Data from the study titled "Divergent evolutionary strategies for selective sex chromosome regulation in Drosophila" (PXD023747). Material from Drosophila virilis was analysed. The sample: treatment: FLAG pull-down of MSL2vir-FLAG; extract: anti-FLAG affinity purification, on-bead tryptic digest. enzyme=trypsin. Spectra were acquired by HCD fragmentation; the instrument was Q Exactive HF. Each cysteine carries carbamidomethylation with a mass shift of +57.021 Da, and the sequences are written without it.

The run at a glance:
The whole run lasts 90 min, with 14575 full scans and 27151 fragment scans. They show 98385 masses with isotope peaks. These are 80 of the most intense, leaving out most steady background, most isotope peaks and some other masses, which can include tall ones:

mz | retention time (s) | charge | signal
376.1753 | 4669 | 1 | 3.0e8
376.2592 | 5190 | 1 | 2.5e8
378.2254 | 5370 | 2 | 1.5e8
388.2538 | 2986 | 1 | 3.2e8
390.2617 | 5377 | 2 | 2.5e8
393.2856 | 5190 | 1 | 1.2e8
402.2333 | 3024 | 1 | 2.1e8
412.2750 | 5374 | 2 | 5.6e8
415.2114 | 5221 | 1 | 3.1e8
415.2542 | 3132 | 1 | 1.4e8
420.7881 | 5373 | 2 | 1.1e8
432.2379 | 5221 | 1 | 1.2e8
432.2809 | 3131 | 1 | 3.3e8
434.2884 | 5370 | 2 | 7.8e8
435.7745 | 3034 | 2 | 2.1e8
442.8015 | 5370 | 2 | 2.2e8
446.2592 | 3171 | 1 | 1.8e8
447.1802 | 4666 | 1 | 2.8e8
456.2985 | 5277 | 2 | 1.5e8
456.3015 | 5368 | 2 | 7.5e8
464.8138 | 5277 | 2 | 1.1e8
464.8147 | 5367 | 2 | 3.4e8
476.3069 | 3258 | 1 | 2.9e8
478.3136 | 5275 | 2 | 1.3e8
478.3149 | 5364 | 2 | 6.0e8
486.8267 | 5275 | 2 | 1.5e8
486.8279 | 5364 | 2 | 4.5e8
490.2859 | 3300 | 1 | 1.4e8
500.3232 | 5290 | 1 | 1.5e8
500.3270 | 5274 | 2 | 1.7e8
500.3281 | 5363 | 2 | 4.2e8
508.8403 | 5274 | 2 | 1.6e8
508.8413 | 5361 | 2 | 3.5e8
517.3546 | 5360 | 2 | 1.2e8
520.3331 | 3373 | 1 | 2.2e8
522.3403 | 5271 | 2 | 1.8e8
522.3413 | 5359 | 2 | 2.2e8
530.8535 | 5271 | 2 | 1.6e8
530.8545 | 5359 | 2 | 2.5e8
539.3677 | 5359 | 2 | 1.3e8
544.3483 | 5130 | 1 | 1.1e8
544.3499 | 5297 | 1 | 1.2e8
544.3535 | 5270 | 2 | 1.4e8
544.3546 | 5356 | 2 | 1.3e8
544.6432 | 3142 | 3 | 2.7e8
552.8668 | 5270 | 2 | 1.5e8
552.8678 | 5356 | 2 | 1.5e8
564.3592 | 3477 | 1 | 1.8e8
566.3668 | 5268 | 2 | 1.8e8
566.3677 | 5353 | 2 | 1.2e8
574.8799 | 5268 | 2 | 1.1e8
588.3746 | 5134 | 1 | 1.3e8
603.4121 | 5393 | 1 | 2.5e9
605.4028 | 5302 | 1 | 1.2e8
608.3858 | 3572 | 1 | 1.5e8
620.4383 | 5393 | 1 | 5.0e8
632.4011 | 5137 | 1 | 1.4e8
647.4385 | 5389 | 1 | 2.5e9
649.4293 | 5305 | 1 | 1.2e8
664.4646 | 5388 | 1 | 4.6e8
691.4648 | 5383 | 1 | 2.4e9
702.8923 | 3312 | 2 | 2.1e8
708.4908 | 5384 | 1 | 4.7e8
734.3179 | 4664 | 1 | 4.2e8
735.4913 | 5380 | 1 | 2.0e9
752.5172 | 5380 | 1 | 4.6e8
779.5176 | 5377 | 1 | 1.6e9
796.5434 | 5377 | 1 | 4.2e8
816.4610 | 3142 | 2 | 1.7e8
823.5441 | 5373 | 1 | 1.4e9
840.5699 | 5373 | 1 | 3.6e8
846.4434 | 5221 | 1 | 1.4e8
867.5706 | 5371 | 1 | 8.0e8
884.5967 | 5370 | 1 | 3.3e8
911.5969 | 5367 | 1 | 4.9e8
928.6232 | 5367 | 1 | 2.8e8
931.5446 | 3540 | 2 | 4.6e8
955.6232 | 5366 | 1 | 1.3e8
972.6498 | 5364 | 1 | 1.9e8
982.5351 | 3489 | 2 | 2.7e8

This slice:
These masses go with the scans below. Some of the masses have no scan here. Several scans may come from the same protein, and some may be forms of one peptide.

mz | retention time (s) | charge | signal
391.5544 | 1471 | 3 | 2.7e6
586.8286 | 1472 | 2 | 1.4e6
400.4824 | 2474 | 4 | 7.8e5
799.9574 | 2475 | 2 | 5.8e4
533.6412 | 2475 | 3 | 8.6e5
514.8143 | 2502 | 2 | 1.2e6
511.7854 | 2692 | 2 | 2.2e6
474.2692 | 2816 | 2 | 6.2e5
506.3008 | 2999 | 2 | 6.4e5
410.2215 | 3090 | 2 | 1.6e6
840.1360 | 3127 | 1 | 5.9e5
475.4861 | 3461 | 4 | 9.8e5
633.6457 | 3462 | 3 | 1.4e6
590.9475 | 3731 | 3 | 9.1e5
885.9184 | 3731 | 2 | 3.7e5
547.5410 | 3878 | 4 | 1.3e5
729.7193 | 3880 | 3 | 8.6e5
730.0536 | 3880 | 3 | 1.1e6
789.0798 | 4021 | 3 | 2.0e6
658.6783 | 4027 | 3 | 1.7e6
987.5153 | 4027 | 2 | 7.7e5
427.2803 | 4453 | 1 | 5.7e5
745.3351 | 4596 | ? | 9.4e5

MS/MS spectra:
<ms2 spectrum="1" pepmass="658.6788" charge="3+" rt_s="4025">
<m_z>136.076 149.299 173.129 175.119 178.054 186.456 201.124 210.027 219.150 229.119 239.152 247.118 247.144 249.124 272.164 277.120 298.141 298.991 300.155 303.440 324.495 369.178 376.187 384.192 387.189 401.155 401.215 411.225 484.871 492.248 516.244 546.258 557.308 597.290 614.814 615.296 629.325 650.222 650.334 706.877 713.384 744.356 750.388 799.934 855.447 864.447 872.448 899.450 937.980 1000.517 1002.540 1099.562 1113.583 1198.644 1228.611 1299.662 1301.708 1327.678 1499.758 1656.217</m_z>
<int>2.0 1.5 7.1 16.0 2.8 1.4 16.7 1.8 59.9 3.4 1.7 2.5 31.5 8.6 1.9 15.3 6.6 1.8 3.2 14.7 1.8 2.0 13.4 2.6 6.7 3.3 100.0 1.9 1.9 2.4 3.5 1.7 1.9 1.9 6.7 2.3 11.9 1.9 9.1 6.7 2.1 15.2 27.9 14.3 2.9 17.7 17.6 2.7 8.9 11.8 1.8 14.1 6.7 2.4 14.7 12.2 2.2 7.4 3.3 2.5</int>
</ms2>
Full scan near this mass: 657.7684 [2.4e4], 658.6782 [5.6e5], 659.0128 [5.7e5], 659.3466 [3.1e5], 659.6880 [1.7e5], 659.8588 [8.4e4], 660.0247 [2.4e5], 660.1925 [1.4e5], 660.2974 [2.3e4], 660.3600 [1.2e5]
Peptide matches:
- VFEVSLADLQKDIDPER - almost certain
Source protein: Small ribosomal subunit protein eS1 (RpS3A, B4MEW8)
Labelled peaks: 401.215 [y3], 219.150 [a2], 247.144 [b2], 750.388 [y13 2+], 864.447 [y15 2+], 872.448 [y7], 201.124 [internal SL], 175.119 [y1], 277.120 [internal FE], 744.356 [y6], 1228.611 [y10], 799.934 [y14 2+], 376.187 [b3], 1299.662 [y11], 629.325 [y5], 1000.517 [y8], 650.334 [y11 2+], 937.980 [y16 2+], 249.124 [internal FE-CO], 1327.678 [b12-H2O], 173.129 [internal SL-CO], 706.877 [y12 2+], 1113.583 [y9], 387.189 [internal SLAD], 614.814 [y10 2+], 516.244 [y4], 229.119 [internal EV], 1499.758 [y13], 300.155 [internal LAD], 855.447 [y15-H2O 2+], 384.192 [y3-NH3], 492.248 [y8-NH3 2+], 557.308 [y9 2+]

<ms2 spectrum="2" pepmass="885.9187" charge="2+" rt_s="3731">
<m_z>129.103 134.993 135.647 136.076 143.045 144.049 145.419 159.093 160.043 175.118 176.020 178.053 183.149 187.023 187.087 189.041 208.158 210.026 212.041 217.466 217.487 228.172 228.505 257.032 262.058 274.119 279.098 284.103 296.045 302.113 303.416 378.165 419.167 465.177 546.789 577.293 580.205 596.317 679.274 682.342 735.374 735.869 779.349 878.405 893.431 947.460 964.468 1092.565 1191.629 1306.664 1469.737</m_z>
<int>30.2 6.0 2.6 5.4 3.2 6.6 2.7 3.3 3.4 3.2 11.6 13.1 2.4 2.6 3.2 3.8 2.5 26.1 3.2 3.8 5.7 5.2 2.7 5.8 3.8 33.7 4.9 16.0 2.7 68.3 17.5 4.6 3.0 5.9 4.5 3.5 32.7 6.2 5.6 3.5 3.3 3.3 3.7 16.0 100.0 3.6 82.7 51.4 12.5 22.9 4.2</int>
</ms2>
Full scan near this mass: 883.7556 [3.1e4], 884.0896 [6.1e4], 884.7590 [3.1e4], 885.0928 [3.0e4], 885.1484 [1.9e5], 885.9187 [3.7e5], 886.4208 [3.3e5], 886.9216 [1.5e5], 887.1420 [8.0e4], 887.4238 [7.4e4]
Peptide matches:
- DWYDVKAPNMFQTR - almost certain
Source protein: Small ribosomal subunit protein eS1 (RpS3A, B4MEW8)
Labelled peaks: 893.431 [y7], 964.468 [y8], 302.113 [b2], 1092.565 [y9], 274.119 [a2], 580.205 [b4], 1306.664 [y11], 878.405 [b7], 284.103 [b2-H2O], 1191.629 [y10], 596.317 [y10 2+], 465.177 [b3], 679.274 [b5], 136.076 [Imm-Y], 228.172 [internal VK], 279.098 [internal YD], 378.165 [internal YDV], 546.789 [y9 2+], 1469.737 [y12], 779.349 [y6-NH3], 682.342 [y5], 159.093 [Imm-W], 735.374 [y12 2+], 175.118 [y1]

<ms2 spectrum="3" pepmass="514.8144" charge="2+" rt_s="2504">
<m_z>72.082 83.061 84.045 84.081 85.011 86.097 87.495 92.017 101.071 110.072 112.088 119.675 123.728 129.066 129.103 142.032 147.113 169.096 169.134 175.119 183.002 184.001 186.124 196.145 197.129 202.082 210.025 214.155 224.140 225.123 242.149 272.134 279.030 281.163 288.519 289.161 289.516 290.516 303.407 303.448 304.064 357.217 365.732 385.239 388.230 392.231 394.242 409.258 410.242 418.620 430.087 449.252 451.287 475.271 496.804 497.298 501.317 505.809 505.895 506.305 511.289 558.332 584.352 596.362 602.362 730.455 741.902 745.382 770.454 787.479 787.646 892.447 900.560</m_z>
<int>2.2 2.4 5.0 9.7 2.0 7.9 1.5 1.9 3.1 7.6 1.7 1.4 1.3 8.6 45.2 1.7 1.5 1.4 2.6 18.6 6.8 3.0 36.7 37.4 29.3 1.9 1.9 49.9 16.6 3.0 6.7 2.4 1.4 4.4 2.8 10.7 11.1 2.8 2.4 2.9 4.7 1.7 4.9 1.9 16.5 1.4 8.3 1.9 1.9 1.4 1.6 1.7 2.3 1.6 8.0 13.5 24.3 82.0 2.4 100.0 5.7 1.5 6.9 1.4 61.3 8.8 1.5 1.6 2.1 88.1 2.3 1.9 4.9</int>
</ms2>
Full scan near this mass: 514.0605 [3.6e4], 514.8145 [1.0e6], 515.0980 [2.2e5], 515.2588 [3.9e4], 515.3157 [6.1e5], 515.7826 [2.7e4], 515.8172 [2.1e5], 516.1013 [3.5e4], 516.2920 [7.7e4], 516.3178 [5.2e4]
Peptide matches:
- QIGKTLVNR - almost certain
Source protein: Small ribosomal subunit protein eS1 (RpS3A, B4MEW8)
Labelled peaks: 506.305 [precursor-NH3 2+], 787.479 [y7], 505.809 [precursor-H2O 2+], 602.362 [y5], 214.155 [a2], 186.124 [internal GK], 501.317 [y4], 175.119 [y1], 224.140 [b2-H2O], 388.230 [y3], 289.161 [y2], 84.081 [Imm-K-NH3], 730.455 [y6], 394.242 [y7 2+], 86.097 [Imm-L/I], 584.352 [y5-H2O], 242.149 [b2], 511.289 [b5-NH3], 84.045 [Imm-Q-NH3], 900.560 [y8], 365.732 [y6 2+], 281.163 [b3-H2O], 101.071 [a1], 225.123 [b2-NH3], 272.134 [y2-NH3], 72.082 [Imm-V], 770.454 [y7-NH3], 410.242 [b4-NH3], 385.239 [y7-H2O 2+], 409.258 [b4-H2O], 112.088 [Imm-R-NH3], 357.217 [y6-NH3 2+]

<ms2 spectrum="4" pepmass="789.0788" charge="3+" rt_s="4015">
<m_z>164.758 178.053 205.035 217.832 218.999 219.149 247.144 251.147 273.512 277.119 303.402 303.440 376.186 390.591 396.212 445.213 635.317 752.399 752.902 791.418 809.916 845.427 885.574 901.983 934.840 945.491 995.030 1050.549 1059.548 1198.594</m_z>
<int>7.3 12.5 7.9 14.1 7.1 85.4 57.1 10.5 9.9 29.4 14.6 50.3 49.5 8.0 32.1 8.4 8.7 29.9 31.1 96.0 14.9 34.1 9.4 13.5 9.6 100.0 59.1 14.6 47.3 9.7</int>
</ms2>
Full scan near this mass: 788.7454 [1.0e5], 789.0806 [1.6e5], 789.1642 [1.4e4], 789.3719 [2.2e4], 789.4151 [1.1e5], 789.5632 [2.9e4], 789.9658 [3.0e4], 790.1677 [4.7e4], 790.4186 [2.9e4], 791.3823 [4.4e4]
Peptide matches:
- VFEVSLADLQKDIDPERSFR selected as M+1 - highly likely
Source protein: Small ribosomal subunit protein eS1 (RpS3A, B4MEW8)
Labelled peaks: 945.491 [y16 2+], 791.418 [y6], 219.149 [a2], 995.030 [y17 2+], 247.144 [b2], 376.186 [b3], 1059.548 [y18 2+], 845.427 [y14 2+], 396.212 [y6 2+], 752.902 [y12 2+ isotope], 752.399 [y12 2+], 277.119 [internal FE], 809.916 [y13 2+], 1050.549 [y18-H2O 2+], 901.983 [y15 2+], 445.213 [y7-NH3 2+]

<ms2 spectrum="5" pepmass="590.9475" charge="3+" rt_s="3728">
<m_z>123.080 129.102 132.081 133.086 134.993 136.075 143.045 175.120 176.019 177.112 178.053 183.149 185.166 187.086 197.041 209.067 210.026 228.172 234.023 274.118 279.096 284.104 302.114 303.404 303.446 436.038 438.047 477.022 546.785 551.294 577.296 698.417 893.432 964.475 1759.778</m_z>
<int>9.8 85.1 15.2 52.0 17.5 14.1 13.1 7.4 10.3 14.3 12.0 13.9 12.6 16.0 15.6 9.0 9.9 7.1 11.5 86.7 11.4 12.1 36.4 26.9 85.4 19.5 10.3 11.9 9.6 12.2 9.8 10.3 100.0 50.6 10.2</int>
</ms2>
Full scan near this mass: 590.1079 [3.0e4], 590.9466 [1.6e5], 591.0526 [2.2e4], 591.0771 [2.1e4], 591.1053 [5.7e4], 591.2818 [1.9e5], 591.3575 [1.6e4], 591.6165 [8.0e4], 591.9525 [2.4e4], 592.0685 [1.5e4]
The same neutral mass as scan 2, in a different charge state and at about the same time. Recurring here: scan 2's b2, y1, y7, y8 and y9 2+.
Peptide matches:
- DWYDVKAPNMFQTR - highly likely
Source protein: Small ribosomal subunit protein eS1 (RpS3A, B4MEW8)
Labelled peaks: 893.432 [y7], 274.118 [a2], 964.475 [y8], 302.114 [b2], 136.075 [Imm-Y], 551.294 [y4], 284.104 [b2-H2O], 546.785 [y9 2+], 175.120 [y1]

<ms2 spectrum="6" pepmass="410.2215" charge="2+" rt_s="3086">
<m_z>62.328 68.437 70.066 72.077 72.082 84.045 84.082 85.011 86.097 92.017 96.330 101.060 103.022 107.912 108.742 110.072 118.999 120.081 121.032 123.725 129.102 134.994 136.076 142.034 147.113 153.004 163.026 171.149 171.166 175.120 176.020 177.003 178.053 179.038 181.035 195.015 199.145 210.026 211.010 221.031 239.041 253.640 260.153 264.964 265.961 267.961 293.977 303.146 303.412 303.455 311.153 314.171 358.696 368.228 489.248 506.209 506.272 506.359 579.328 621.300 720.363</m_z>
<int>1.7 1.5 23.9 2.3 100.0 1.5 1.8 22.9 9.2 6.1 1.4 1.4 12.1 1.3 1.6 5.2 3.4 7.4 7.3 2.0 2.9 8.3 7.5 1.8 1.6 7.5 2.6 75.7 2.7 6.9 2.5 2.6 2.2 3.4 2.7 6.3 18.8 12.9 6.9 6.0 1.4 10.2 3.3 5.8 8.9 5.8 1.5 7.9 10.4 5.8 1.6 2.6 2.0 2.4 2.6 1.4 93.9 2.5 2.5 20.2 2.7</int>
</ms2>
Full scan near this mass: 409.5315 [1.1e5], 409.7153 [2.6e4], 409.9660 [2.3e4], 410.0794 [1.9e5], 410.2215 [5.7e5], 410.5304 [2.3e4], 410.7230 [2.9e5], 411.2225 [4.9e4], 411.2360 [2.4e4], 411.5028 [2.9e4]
Peptide matches:
- VVDPFSR - more likely than not
Source protein: Small ribosomal subunit protein eS1 (RpS3A, B4MEW8), if the peptide is right
Labelled peaks: 72.082 [Imm-V], 506.272 [y4], 171.149 [a2], 70.066 [Imm-P], 621.300 [y5], 199.145 [b2], 253.640 [y4 2+], 120.081 [Imm-F], 175.120 [y1], 720.363 [y6], 489.248 [y4-NH3], 314.171 [b3], 311.153 [y5 2+]

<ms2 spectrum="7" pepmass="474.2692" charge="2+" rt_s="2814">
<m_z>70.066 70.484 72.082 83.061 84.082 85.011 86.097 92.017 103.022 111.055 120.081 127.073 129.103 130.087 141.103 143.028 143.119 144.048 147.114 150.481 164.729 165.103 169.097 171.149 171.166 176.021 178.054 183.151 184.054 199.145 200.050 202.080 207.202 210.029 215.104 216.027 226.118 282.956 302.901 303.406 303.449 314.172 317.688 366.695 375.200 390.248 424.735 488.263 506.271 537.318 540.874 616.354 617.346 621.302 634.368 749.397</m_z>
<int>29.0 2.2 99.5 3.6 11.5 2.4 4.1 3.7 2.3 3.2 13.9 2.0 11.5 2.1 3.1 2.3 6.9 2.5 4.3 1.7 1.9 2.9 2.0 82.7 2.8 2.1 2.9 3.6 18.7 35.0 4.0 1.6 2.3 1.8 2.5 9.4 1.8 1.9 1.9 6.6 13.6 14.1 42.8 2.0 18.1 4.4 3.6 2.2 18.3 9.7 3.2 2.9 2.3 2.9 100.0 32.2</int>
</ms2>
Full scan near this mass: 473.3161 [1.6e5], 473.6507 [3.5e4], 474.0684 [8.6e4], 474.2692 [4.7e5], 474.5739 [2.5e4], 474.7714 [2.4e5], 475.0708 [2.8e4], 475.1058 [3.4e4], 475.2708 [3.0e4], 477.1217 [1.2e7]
Peptide matches:
- VVDPFSRK - almost certain
Source protein: Small ribosomal subunit protein eS1 (RpS3A, B4MEW8)
Labelled peaks: 634.368 [y5], 72.082 [Imm-V], 171.149 [a2], 317.688 [y5 2+], 199.145 [b2], 749.397 [y6], 70.066 [Imm-P], 375.200 [y6 2+], 314.172 [b3], 120.081 [Imm-F], 84.082 [Imm-K-NH3], 129.103 [y1-H2O], 537.318 [y4], 390.248 [y3], 147.114 [y1], 424.735 [y7 2+], 616.354 [y5-H2O], 215.104 [internal VD], 617.346 [y5-NH3], 488.263 [internal PFSR], 130.087 [y1-NH3]

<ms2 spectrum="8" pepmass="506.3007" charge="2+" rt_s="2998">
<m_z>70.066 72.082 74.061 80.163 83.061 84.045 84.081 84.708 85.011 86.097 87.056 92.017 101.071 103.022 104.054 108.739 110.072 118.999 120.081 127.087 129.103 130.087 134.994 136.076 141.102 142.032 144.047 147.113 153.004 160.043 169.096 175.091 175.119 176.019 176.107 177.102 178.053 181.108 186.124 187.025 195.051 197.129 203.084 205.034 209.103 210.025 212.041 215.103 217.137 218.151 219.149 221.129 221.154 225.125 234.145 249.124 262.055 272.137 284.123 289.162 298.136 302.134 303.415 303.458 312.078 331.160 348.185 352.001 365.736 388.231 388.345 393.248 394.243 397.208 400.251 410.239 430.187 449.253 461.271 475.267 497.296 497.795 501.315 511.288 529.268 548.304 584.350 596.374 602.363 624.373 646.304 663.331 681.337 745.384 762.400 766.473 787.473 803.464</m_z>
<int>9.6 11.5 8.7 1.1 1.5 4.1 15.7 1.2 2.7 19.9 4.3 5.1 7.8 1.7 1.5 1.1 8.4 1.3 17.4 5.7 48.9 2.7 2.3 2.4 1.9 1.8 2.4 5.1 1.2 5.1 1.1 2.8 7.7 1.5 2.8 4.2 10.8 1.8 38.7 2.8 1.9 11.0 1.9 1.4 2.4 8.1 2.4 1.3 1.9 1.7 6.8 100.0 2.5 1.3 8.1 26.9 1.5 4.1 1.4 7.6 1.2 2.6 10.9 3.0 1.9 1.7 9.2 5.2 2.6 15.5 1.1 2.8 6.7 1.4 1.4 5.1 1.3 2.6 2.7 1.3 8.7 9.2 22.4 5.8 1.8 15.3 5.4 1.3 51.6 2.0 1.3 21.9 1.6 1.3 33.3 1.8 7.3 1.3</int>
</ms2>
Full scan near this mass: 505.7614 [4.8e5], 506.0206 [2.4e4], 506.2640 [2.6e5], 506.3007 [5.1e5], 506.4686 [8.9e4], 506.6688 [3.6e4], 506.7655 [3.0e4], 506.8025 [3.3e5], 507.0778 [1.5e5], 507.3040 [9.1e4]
Relative to scan 3, the neutral mass is about 17.03 Da lighter. Recurring here: that scan's y1, y2, y3, y4, y5, y6 2+, y7 and y7 2+. Shifted by that mass: scan 3's b2 to 225.125.
Peptide matches:
- [Gln->pyro-Glu]-QIGKTLVNR - almost certain
Source protein: Small ribosomal subunit protein eS1 (RpS3A, B4MEW8)
Labelled peaks: 602.363 [y5], 501.315 [y4], 86.097 [Imm-L/I], 84.081 [Imm-K-NH3], 388.231 [y3], 72.082 [Imm-V], 197.129 [a2], 497.795 [precursor-H2O 2+ isotope], 497.296 [precursor-H2O 2+], 74.061 [Imm-T], 101.071 [Imm-Q], 175.119 [y1], 289.162 [y2], 787.473 [y7], 394.243 [y7 2+], 511.288 [b5], 584.350 [y5-H2O], 410.239 [b4], 87.056 [Imm-N], 84.045 [a1], 272.137 [y2-NH3], 365.736 [y6 2+], 624.373 [b6], 596.374 [a6], 225.125 [b2]

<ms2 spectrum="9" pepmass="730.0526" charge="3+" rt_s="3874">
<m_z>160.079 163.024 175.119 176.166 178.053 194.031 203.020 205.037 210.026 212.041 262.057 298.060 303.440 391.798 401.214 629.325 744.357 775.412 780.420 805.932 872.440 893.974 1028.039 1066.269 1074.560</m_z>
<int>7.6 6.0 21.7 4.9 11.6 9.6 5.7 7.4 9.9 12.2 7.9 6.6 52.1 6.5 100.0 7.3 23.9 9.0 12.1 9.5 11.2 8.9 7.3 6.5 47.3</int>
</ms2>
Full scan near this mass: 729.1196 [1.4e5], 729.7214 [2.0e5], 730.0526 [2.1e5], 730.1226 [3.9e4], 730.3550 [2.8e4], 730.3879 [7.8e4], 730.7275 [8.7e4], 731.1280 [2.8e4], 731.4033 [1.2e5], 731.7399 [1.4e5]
Peptide matches:
- GRVFEVSLADLQKDIDPER selected as M+1 - highly likely
Source protein: Small ribosomal subunit protein eS1 (RpS3A, B4MEW8)
Labelled peaks: 401.214 [y3], 1074.560 [b10], 744.357 [y6], 175.119 [y1], 872.440 [y7], 775.412 [b7], 893.974 [b16 2+], 629.325 [y5]

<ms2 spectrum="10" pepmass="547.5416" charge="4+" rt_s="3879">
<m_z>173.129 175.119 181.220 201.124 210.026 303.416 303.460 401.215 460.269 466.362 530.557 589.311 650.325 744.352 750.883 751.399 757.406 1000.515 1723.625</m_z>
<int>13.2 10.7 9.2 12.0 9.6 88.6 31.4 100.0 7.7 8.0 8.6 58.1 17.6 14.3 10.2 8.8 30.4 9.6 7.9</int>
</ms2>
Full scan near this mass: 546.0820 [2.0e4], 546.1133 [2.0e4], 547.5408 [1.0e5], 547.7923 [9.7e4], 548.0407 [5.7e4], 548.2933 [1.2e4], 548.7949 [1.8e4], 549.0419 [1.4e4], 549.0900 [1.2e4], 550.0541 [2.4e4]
Against scan 1, the neutral mass is about 213.12 Da heavier. The peaks in common include scan 1's y1, y3, y6, y8 and y11 2+. Moved by the same mass: that scan's b2 to 460.269 (b4 here), b3 to 589.311 (b5 here).
Peptide matches:
- GRVFEVSLADLQKDIDPER - highly likely
Source protein: Small ribosomal subunit protein eS1 (RpS3A, B4MEW8)
Labelled peaks: 401.215 [y3], 589.311 [b5], 757.406 [b7-H2O], 650.325 [y11 2+], 744.352 [y6], 173.129 [internal SL-CO], 201.124 [internal SL], 175.119 [y1], 1000.515 [y8], 460.269 [b4]

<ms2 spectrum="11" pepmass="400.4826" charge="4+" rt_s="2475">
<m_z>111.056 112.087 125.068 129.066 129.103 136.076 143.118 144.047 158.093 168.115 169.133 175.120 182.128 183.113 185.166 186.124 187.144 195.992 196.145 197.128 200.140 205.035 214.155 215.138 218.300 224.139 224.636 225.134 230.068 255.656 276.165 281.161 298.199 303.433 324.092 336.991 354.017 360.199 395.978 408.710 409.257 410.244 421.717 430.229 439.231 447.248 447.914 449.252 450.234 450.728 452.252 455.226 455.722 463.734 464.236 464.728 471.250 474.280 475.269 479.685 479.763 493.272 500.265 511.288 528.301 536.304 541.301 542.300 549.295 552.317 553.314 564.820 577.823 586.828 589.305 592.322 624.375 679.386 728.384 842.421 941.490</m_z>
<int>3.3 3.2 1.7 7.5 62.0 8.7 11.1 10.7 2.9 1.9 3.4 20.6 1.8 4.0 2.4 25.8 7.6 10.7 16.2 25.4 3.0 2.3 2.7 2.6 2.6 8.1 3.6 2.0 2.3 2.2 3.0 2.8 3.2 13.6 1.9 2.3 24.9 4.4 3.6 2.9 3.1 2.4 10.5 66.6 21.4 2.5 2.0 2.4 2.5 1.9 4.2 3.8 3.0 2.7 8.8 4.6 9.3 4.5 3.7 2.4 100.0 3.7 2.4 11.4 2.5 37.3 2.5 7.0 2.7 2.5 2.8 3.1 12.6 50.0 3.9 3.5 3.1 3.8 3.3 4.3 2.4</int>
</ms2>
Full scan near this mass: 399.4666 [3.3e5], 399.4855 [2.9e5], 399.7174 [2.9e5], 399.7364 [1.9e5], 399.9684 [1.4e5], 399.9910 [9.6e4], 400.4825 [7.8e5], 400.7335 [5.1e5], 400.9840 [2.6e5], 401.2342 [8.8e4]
Peptide matches:
- QIGKTLVNRTQGQR - almost certain
Source protein: Small ribosomal subunit protein eS1 (RpS3A, B4MEW8)
Labelled peaks: 479.763 [y8 2+], 430.229 [y7 2+], 586.828 [y10 2+], 536.304 [y9 2+], 186.124 [internal GK], 197.128 [internal TL-H2O], 175.120 [y1], 577.823 [y10-H2O 2+], 511.288 [b5-NH3], 421.717 [y7-NH3 2+], 471.250 [y8-NH3 2+], 224.139 [b2-H2O], 187.144 [internal TL-CO], 360.199 [y3], 842.421 [y7-NH3], 589.305 [y5], 679.386 [y12 2+], 395.978 [precursor-H2O 4+], 728.384 [y6-NH3], 112.087 [Imm-R-NH3], 409.257 [b4-H2O], 624.375 [b6-NH3], 158.093 [y1-NH3], 281.161 [b3-H2O], 214.155 [a2], 215.138 [internal TL], 410.244 [b4-NH3], 941.490 [y8-NH3], 255.656 [b5-H2O 2+]

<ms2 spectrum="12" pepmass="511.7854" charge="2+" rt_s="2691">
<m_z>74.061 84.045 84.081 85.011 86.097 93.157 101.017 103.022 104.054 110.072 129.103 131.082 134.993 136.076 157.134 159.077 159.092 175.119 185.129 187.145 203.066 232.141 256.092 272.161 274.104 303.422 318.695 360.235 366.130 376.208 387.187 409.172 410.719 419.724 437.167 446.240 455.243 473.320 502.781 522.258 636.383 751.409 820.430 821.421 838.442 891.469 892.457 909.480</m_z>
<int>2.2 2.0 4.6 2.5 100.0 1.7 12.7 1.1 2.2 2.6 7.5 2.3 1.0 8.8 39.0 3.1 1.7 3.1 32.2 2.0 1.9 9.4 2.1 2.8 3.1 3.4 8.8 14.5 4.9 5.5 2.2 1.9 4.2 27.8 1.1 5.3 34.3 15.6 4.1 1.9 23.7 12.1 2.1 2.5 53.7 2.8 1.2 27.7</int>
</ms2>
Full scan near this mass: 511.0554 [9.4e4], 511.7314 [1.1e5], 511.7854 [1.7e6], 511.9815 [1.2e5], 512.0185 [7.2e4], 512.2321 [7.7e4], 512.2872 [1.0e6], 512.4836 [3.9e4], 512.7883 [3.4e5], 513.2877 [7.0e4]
Peptide matches:
- IASDYLKGR - almost certain
Source protein: Small ribosomal subunit protein eS1 (RpS3A, B4MEW8)
Labelled peaks: 86.097 [Imm-L/I], 838.442 [y7], 157.134 [a2], 455.243 [y8 2+], 185.129 [b2], 419.724 [y7 2+], 909.480 [y8], 636.383 [y5], 473.320 [y4], 360.235 [y3], 751.409 [y6], 232.141 [y2], 318.695 [y5 2+], 136.076 [Imm-Y], 376.208 [y6 2+], 446.240 [y8-H2O 2+], 366.130 [internal SDY], 84.081 [Imm-K-NH3], 410.719 [y7-H2O 2+], 502.781 [precursor-H2O 2+], 159.077 [internal AS], 274.104 [internal ASD], 175.119 [y1], 272.161 [b3], 891.469 [y8-H2O], 821.421 [y7-NH3], 131.082 [internal AS-CO], 387.187 [b4], 820.430 [y7-H2O], 256.092 [internal ASD-H2O], 203.066 [internal SD], 892.457 [y8-NH3], 437.167 [internal ASDY]

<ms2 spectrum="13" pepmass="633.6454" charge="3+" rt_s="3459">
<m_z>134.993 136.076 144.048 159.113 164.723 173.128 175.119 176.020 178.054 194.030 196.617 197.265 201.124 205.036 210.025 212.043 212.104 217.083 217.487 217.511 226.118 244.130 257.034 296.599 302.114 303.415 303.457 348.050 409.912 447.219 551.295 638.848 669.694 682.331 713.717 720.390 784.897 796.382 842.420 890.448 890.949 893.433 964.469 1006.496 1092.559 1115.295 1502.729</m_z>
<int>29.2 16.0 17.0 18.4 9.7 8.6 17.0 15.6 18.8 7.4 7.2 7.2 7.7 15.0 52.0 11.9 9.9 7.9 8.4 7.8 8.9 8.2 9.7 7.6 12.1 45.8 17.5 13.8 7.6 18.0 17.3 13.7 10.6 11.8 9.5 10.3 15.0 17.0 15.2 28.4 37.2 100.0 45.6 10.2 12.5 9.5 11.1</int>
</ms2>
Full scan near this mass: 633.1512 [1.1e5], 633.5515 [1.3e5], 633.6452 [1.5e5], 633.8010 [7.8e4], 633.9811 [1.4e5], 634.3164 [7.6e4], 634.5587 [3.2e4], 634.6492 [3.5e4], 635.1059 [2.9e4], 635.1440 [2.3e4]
Compared with scan 2, this peptide measures about 128.09 Da heavier. Shared peaks include scan 2's y1, y5, y7, y8 and y9. Shifted by that mass: that scan's b7 to 1006.496 (b8 here).
Peptide matches:
- KDWYDVKAPNMFQTR - almost certain
Source protein: Small ribosomal subunit protein eS1 (RpS3A, B4MEW8)
Labelled peaks: 893.433 [y7], 964.469 [y8], 447.219 [y7 2+], 551.295 [y4], 796.382 [y6], 175.119 [y1], 136.076 [Imm-Y], 1092.559 [y9], 682.331 [y5], 1006.496 [b8], 226.118 [b2-H2O], 244.130 [b2]

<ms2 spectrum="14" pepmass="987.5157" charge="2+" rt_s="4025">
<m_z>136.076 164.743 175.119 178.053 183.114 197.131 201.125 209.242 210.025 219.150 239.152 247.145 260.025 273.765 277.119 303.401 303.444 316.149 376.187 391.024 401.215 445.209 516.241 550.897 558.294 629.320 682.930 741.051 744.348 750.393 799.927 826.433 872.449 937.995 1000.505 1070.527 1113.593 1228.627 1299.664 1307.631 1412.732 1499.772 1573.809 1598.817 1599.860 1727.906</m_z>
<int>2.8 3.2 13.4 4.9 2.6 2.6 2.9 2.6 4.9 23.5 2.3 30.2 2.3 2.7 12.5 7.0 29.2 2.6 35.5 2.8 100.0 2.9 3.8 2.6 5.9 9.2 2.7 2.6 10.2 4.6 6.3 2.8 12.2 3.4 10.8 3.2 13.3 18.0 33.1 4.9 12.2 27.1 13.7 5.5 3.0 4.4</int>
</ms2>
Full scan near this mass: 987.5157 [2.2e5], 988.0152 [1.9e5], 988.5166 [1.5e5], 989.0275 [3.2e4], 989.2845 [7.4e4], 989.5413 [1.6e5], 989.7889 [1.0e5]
The same neutral mass as scan 1, in a different charge state and at about the same time. The peaks in common include scan 1's y8, y9, y10, y11, y13, y13 2+, y14 2+ and y16 2+.
Peptide matches:
- VFEVSLADLQKDIDPER - almost certain
Source protein: Small ribosomal subunit protein eS1 (RpS3A, B4MEW8)
Labelled peaks: 401.215 [y3], 376.187 [b3], 1299.664 [y11], 247.145 [b2], 1499.772 [y13], 219.150 [a2], 1228.627 [y10], 1573.809 [b14], 175.119 [y1], 1113.593 [y9], 277.119 [internal FE], 1412.732 [y12], 872.449 [y7], 1000.505 [y8], 744.348 [y6], 629.320 [y5], 799.927 [y14 2+], 1598.817 [y14], 750.393 [y13 2+], 1727.906 [y15], 516.241 [y4], 937.995 [y16 2+], 201.125 [internal SL], 316.149 [internal EVS], 183.114 [internal SL-H2O]

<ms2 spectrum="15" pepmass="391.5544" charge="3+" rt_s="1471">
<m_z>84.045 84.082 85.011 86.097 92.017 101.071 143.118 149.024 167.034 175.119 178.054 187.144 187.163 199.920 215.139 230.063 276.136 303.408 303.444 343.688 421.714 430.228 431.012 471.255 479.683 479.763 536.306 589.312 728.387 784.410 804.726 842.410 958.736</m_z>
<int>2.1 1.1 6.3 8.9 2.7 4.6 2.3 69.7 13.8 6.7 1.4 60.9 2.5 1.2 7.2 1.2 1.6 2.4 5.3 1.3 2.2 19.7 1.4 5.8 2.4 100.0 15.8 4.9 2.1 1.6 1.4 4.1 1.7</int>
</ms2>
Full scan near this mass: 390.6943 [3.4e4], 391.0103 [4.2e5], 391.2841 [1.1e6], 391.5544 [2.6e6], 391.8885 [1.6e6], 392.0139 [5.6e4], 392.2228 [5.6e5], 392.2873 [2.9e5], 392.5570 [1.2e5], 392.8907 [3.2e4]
Against scan 11, this peptide measures about 426.26 Da lighter. Recurring here: that scan's y1, y5, y7 2+, y8 2+ and y9 2+.
Peptide matches:
- TLVNRTQGQR - almost certain
Source protein: Small ribosomal subunit protein eS1 (RpS3A, B4MEW8)
Labelled peaks: 479.763 [y8 2+], 187.144 [a2], 430.228 [y7 2+], 536.306 [y9 2+], 86.097 [Imm-L/I], 215.139 [b2], 175.119 [y1], 471.255 [y8-NH3 2+], 589.312 [y5], 101.071 [Imm-Q], 421.714 [y7-NH3 2+], 84.045 [Imm-Q-NH3], 728.387 [y6-NH3]

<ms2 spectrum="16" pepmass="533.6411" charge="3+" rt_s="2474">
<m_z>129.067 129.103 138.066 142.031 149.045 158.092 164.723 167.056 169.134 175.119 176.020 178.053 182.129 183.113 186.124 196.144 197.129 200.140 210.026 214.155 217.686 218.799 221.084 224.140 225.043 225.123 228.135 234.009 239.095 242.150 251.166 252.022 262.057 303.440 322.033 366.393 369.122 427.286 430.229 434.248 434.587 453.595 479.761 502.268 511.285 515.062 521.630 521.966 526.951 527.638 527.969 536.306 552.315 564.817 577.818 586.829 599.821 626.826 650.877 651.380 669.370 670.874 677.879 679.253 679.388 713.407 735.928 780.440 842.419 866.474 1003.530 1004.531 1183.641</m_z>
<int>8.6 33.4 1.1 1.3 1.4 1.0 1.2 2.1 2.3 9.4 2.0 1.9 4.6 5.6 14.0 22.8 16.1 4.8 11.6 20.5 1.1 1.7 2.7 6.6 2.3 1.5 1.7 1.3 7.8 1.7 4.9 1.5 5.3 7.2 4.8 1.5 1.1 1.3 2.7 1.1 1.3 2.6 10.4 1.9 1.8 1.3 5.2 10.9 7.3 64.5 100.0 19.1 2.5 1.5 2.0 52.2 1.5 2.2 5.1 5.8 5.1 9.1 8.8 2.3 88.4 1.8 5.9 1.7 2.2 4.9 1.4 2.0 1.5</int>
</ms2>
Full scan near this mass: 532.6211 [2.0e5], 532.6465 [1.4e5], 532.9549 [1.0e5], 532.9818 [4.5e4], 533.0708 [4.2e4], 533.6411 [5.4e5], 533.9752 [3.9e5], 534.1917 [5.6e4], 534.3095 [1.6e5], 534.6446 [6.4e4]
Same neutral mass as scan 11, in a different charge state and at about the same time. The peaks in common include that scan's y1, y7 2+, y8 2+, y9 2+, y10 2+ and y12 2+.
Peptide matches:
- QIGKTLVNRTQGQR - almost certain
Source protein: Small ribosomal subunit protein eS1 (RpS3A, B4MEW8)
Labelled peaks: 527.969 [precursor-NH3 3+], 679.388 [y12 2+], 527.638 [precursor-H2O 3+], 586.829 [y10 2+], 214.155 [a2], 536.306 [y9 2+], 186.124 [internal GK], 479.761 [y8 2+], 175.119 [y1], 670.874 [y12-NH3 2+], 224.140 [b2-H2O], 735.928 [y13 2+], 651.380 [y11 2+ isotope], 650.877 [y11 2+], 430.229 [y7 2+], 842.419 [y7-NH3], 577.818 [y10-H2O 2+], 511.285 [b5-NH3], 242.150 [b2], 225.123 [b2-NH3], 158.092 [y1-NH3]

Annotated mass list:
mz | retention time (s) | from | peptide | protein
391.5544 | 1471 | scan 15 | TLVNRTQGQR | RpS3A
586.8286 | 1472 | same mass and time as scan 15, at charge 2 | TLVNRTQGQR | RpS3A
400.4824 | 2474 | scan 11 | QIGKTLVNRTQGQR | RpS3A
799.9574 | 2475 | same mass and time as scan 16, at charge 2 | QIGKTLVNRTQGQR | RpS3A
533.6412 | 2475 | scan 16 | QIGKTLVNRTQGQR | RpS3A
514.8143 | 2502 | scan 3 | QIGKTLVNR | RpS3A
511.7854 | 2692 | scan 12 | IASDYLKGR | RpS3A
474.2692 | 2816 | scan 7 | VVDPFSRK | RpS3A
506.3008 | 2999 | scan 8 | [Gln->pyro-Glu]-QIGKTLVNR | RpS3A
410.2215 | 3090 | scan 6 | VVDPFSR (uncertain) | RpS3A, if the peptide is right
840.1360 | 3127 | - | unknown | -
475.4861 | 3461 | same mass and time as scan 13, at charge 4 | KDWYDVKAPNMFQTR | RpS3A
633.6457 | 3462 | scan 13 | KDWYDVKAPNMFQTR | RpS3A
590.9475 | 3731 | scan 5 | DWYDVKAPNMFQTR | RpS3A
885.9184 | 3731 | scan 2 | DWYDVKAPNMFQTR | RpS3A
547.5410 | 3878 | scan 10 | GRVFEVSLADLQKDIDPER | RpS3A
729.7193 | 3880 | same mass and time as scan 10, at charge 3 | GRVFEVSLADLQKDIDPER | RpS3A
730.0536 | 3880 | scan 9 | GRVFEVSLADLQKDIDPER selected as M+1 | RpS3A
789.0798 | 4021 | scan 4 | VFEVSLADLQKDIDPERSFR selected as M+1 | RpS3A
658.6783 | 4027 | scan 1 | VFEVSLADLQKDIDPER | RpS3A
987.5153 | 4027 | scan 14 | VFEVSLADLQKDIDPER | RpS3A
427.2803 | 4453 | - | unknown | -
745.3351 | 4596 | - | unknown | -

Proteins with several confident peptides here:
- Scans 1, 2, 3, 4, 5, 7, 8, 9, 10, 11, 12, 13, 14, 15 and 16: 10 peptides of Small ribosomal subunit protein eS1 (RpS3A, B4MEW8). These scans cover residues 21-85 of its 268 residues. Scan 6 may belong here too.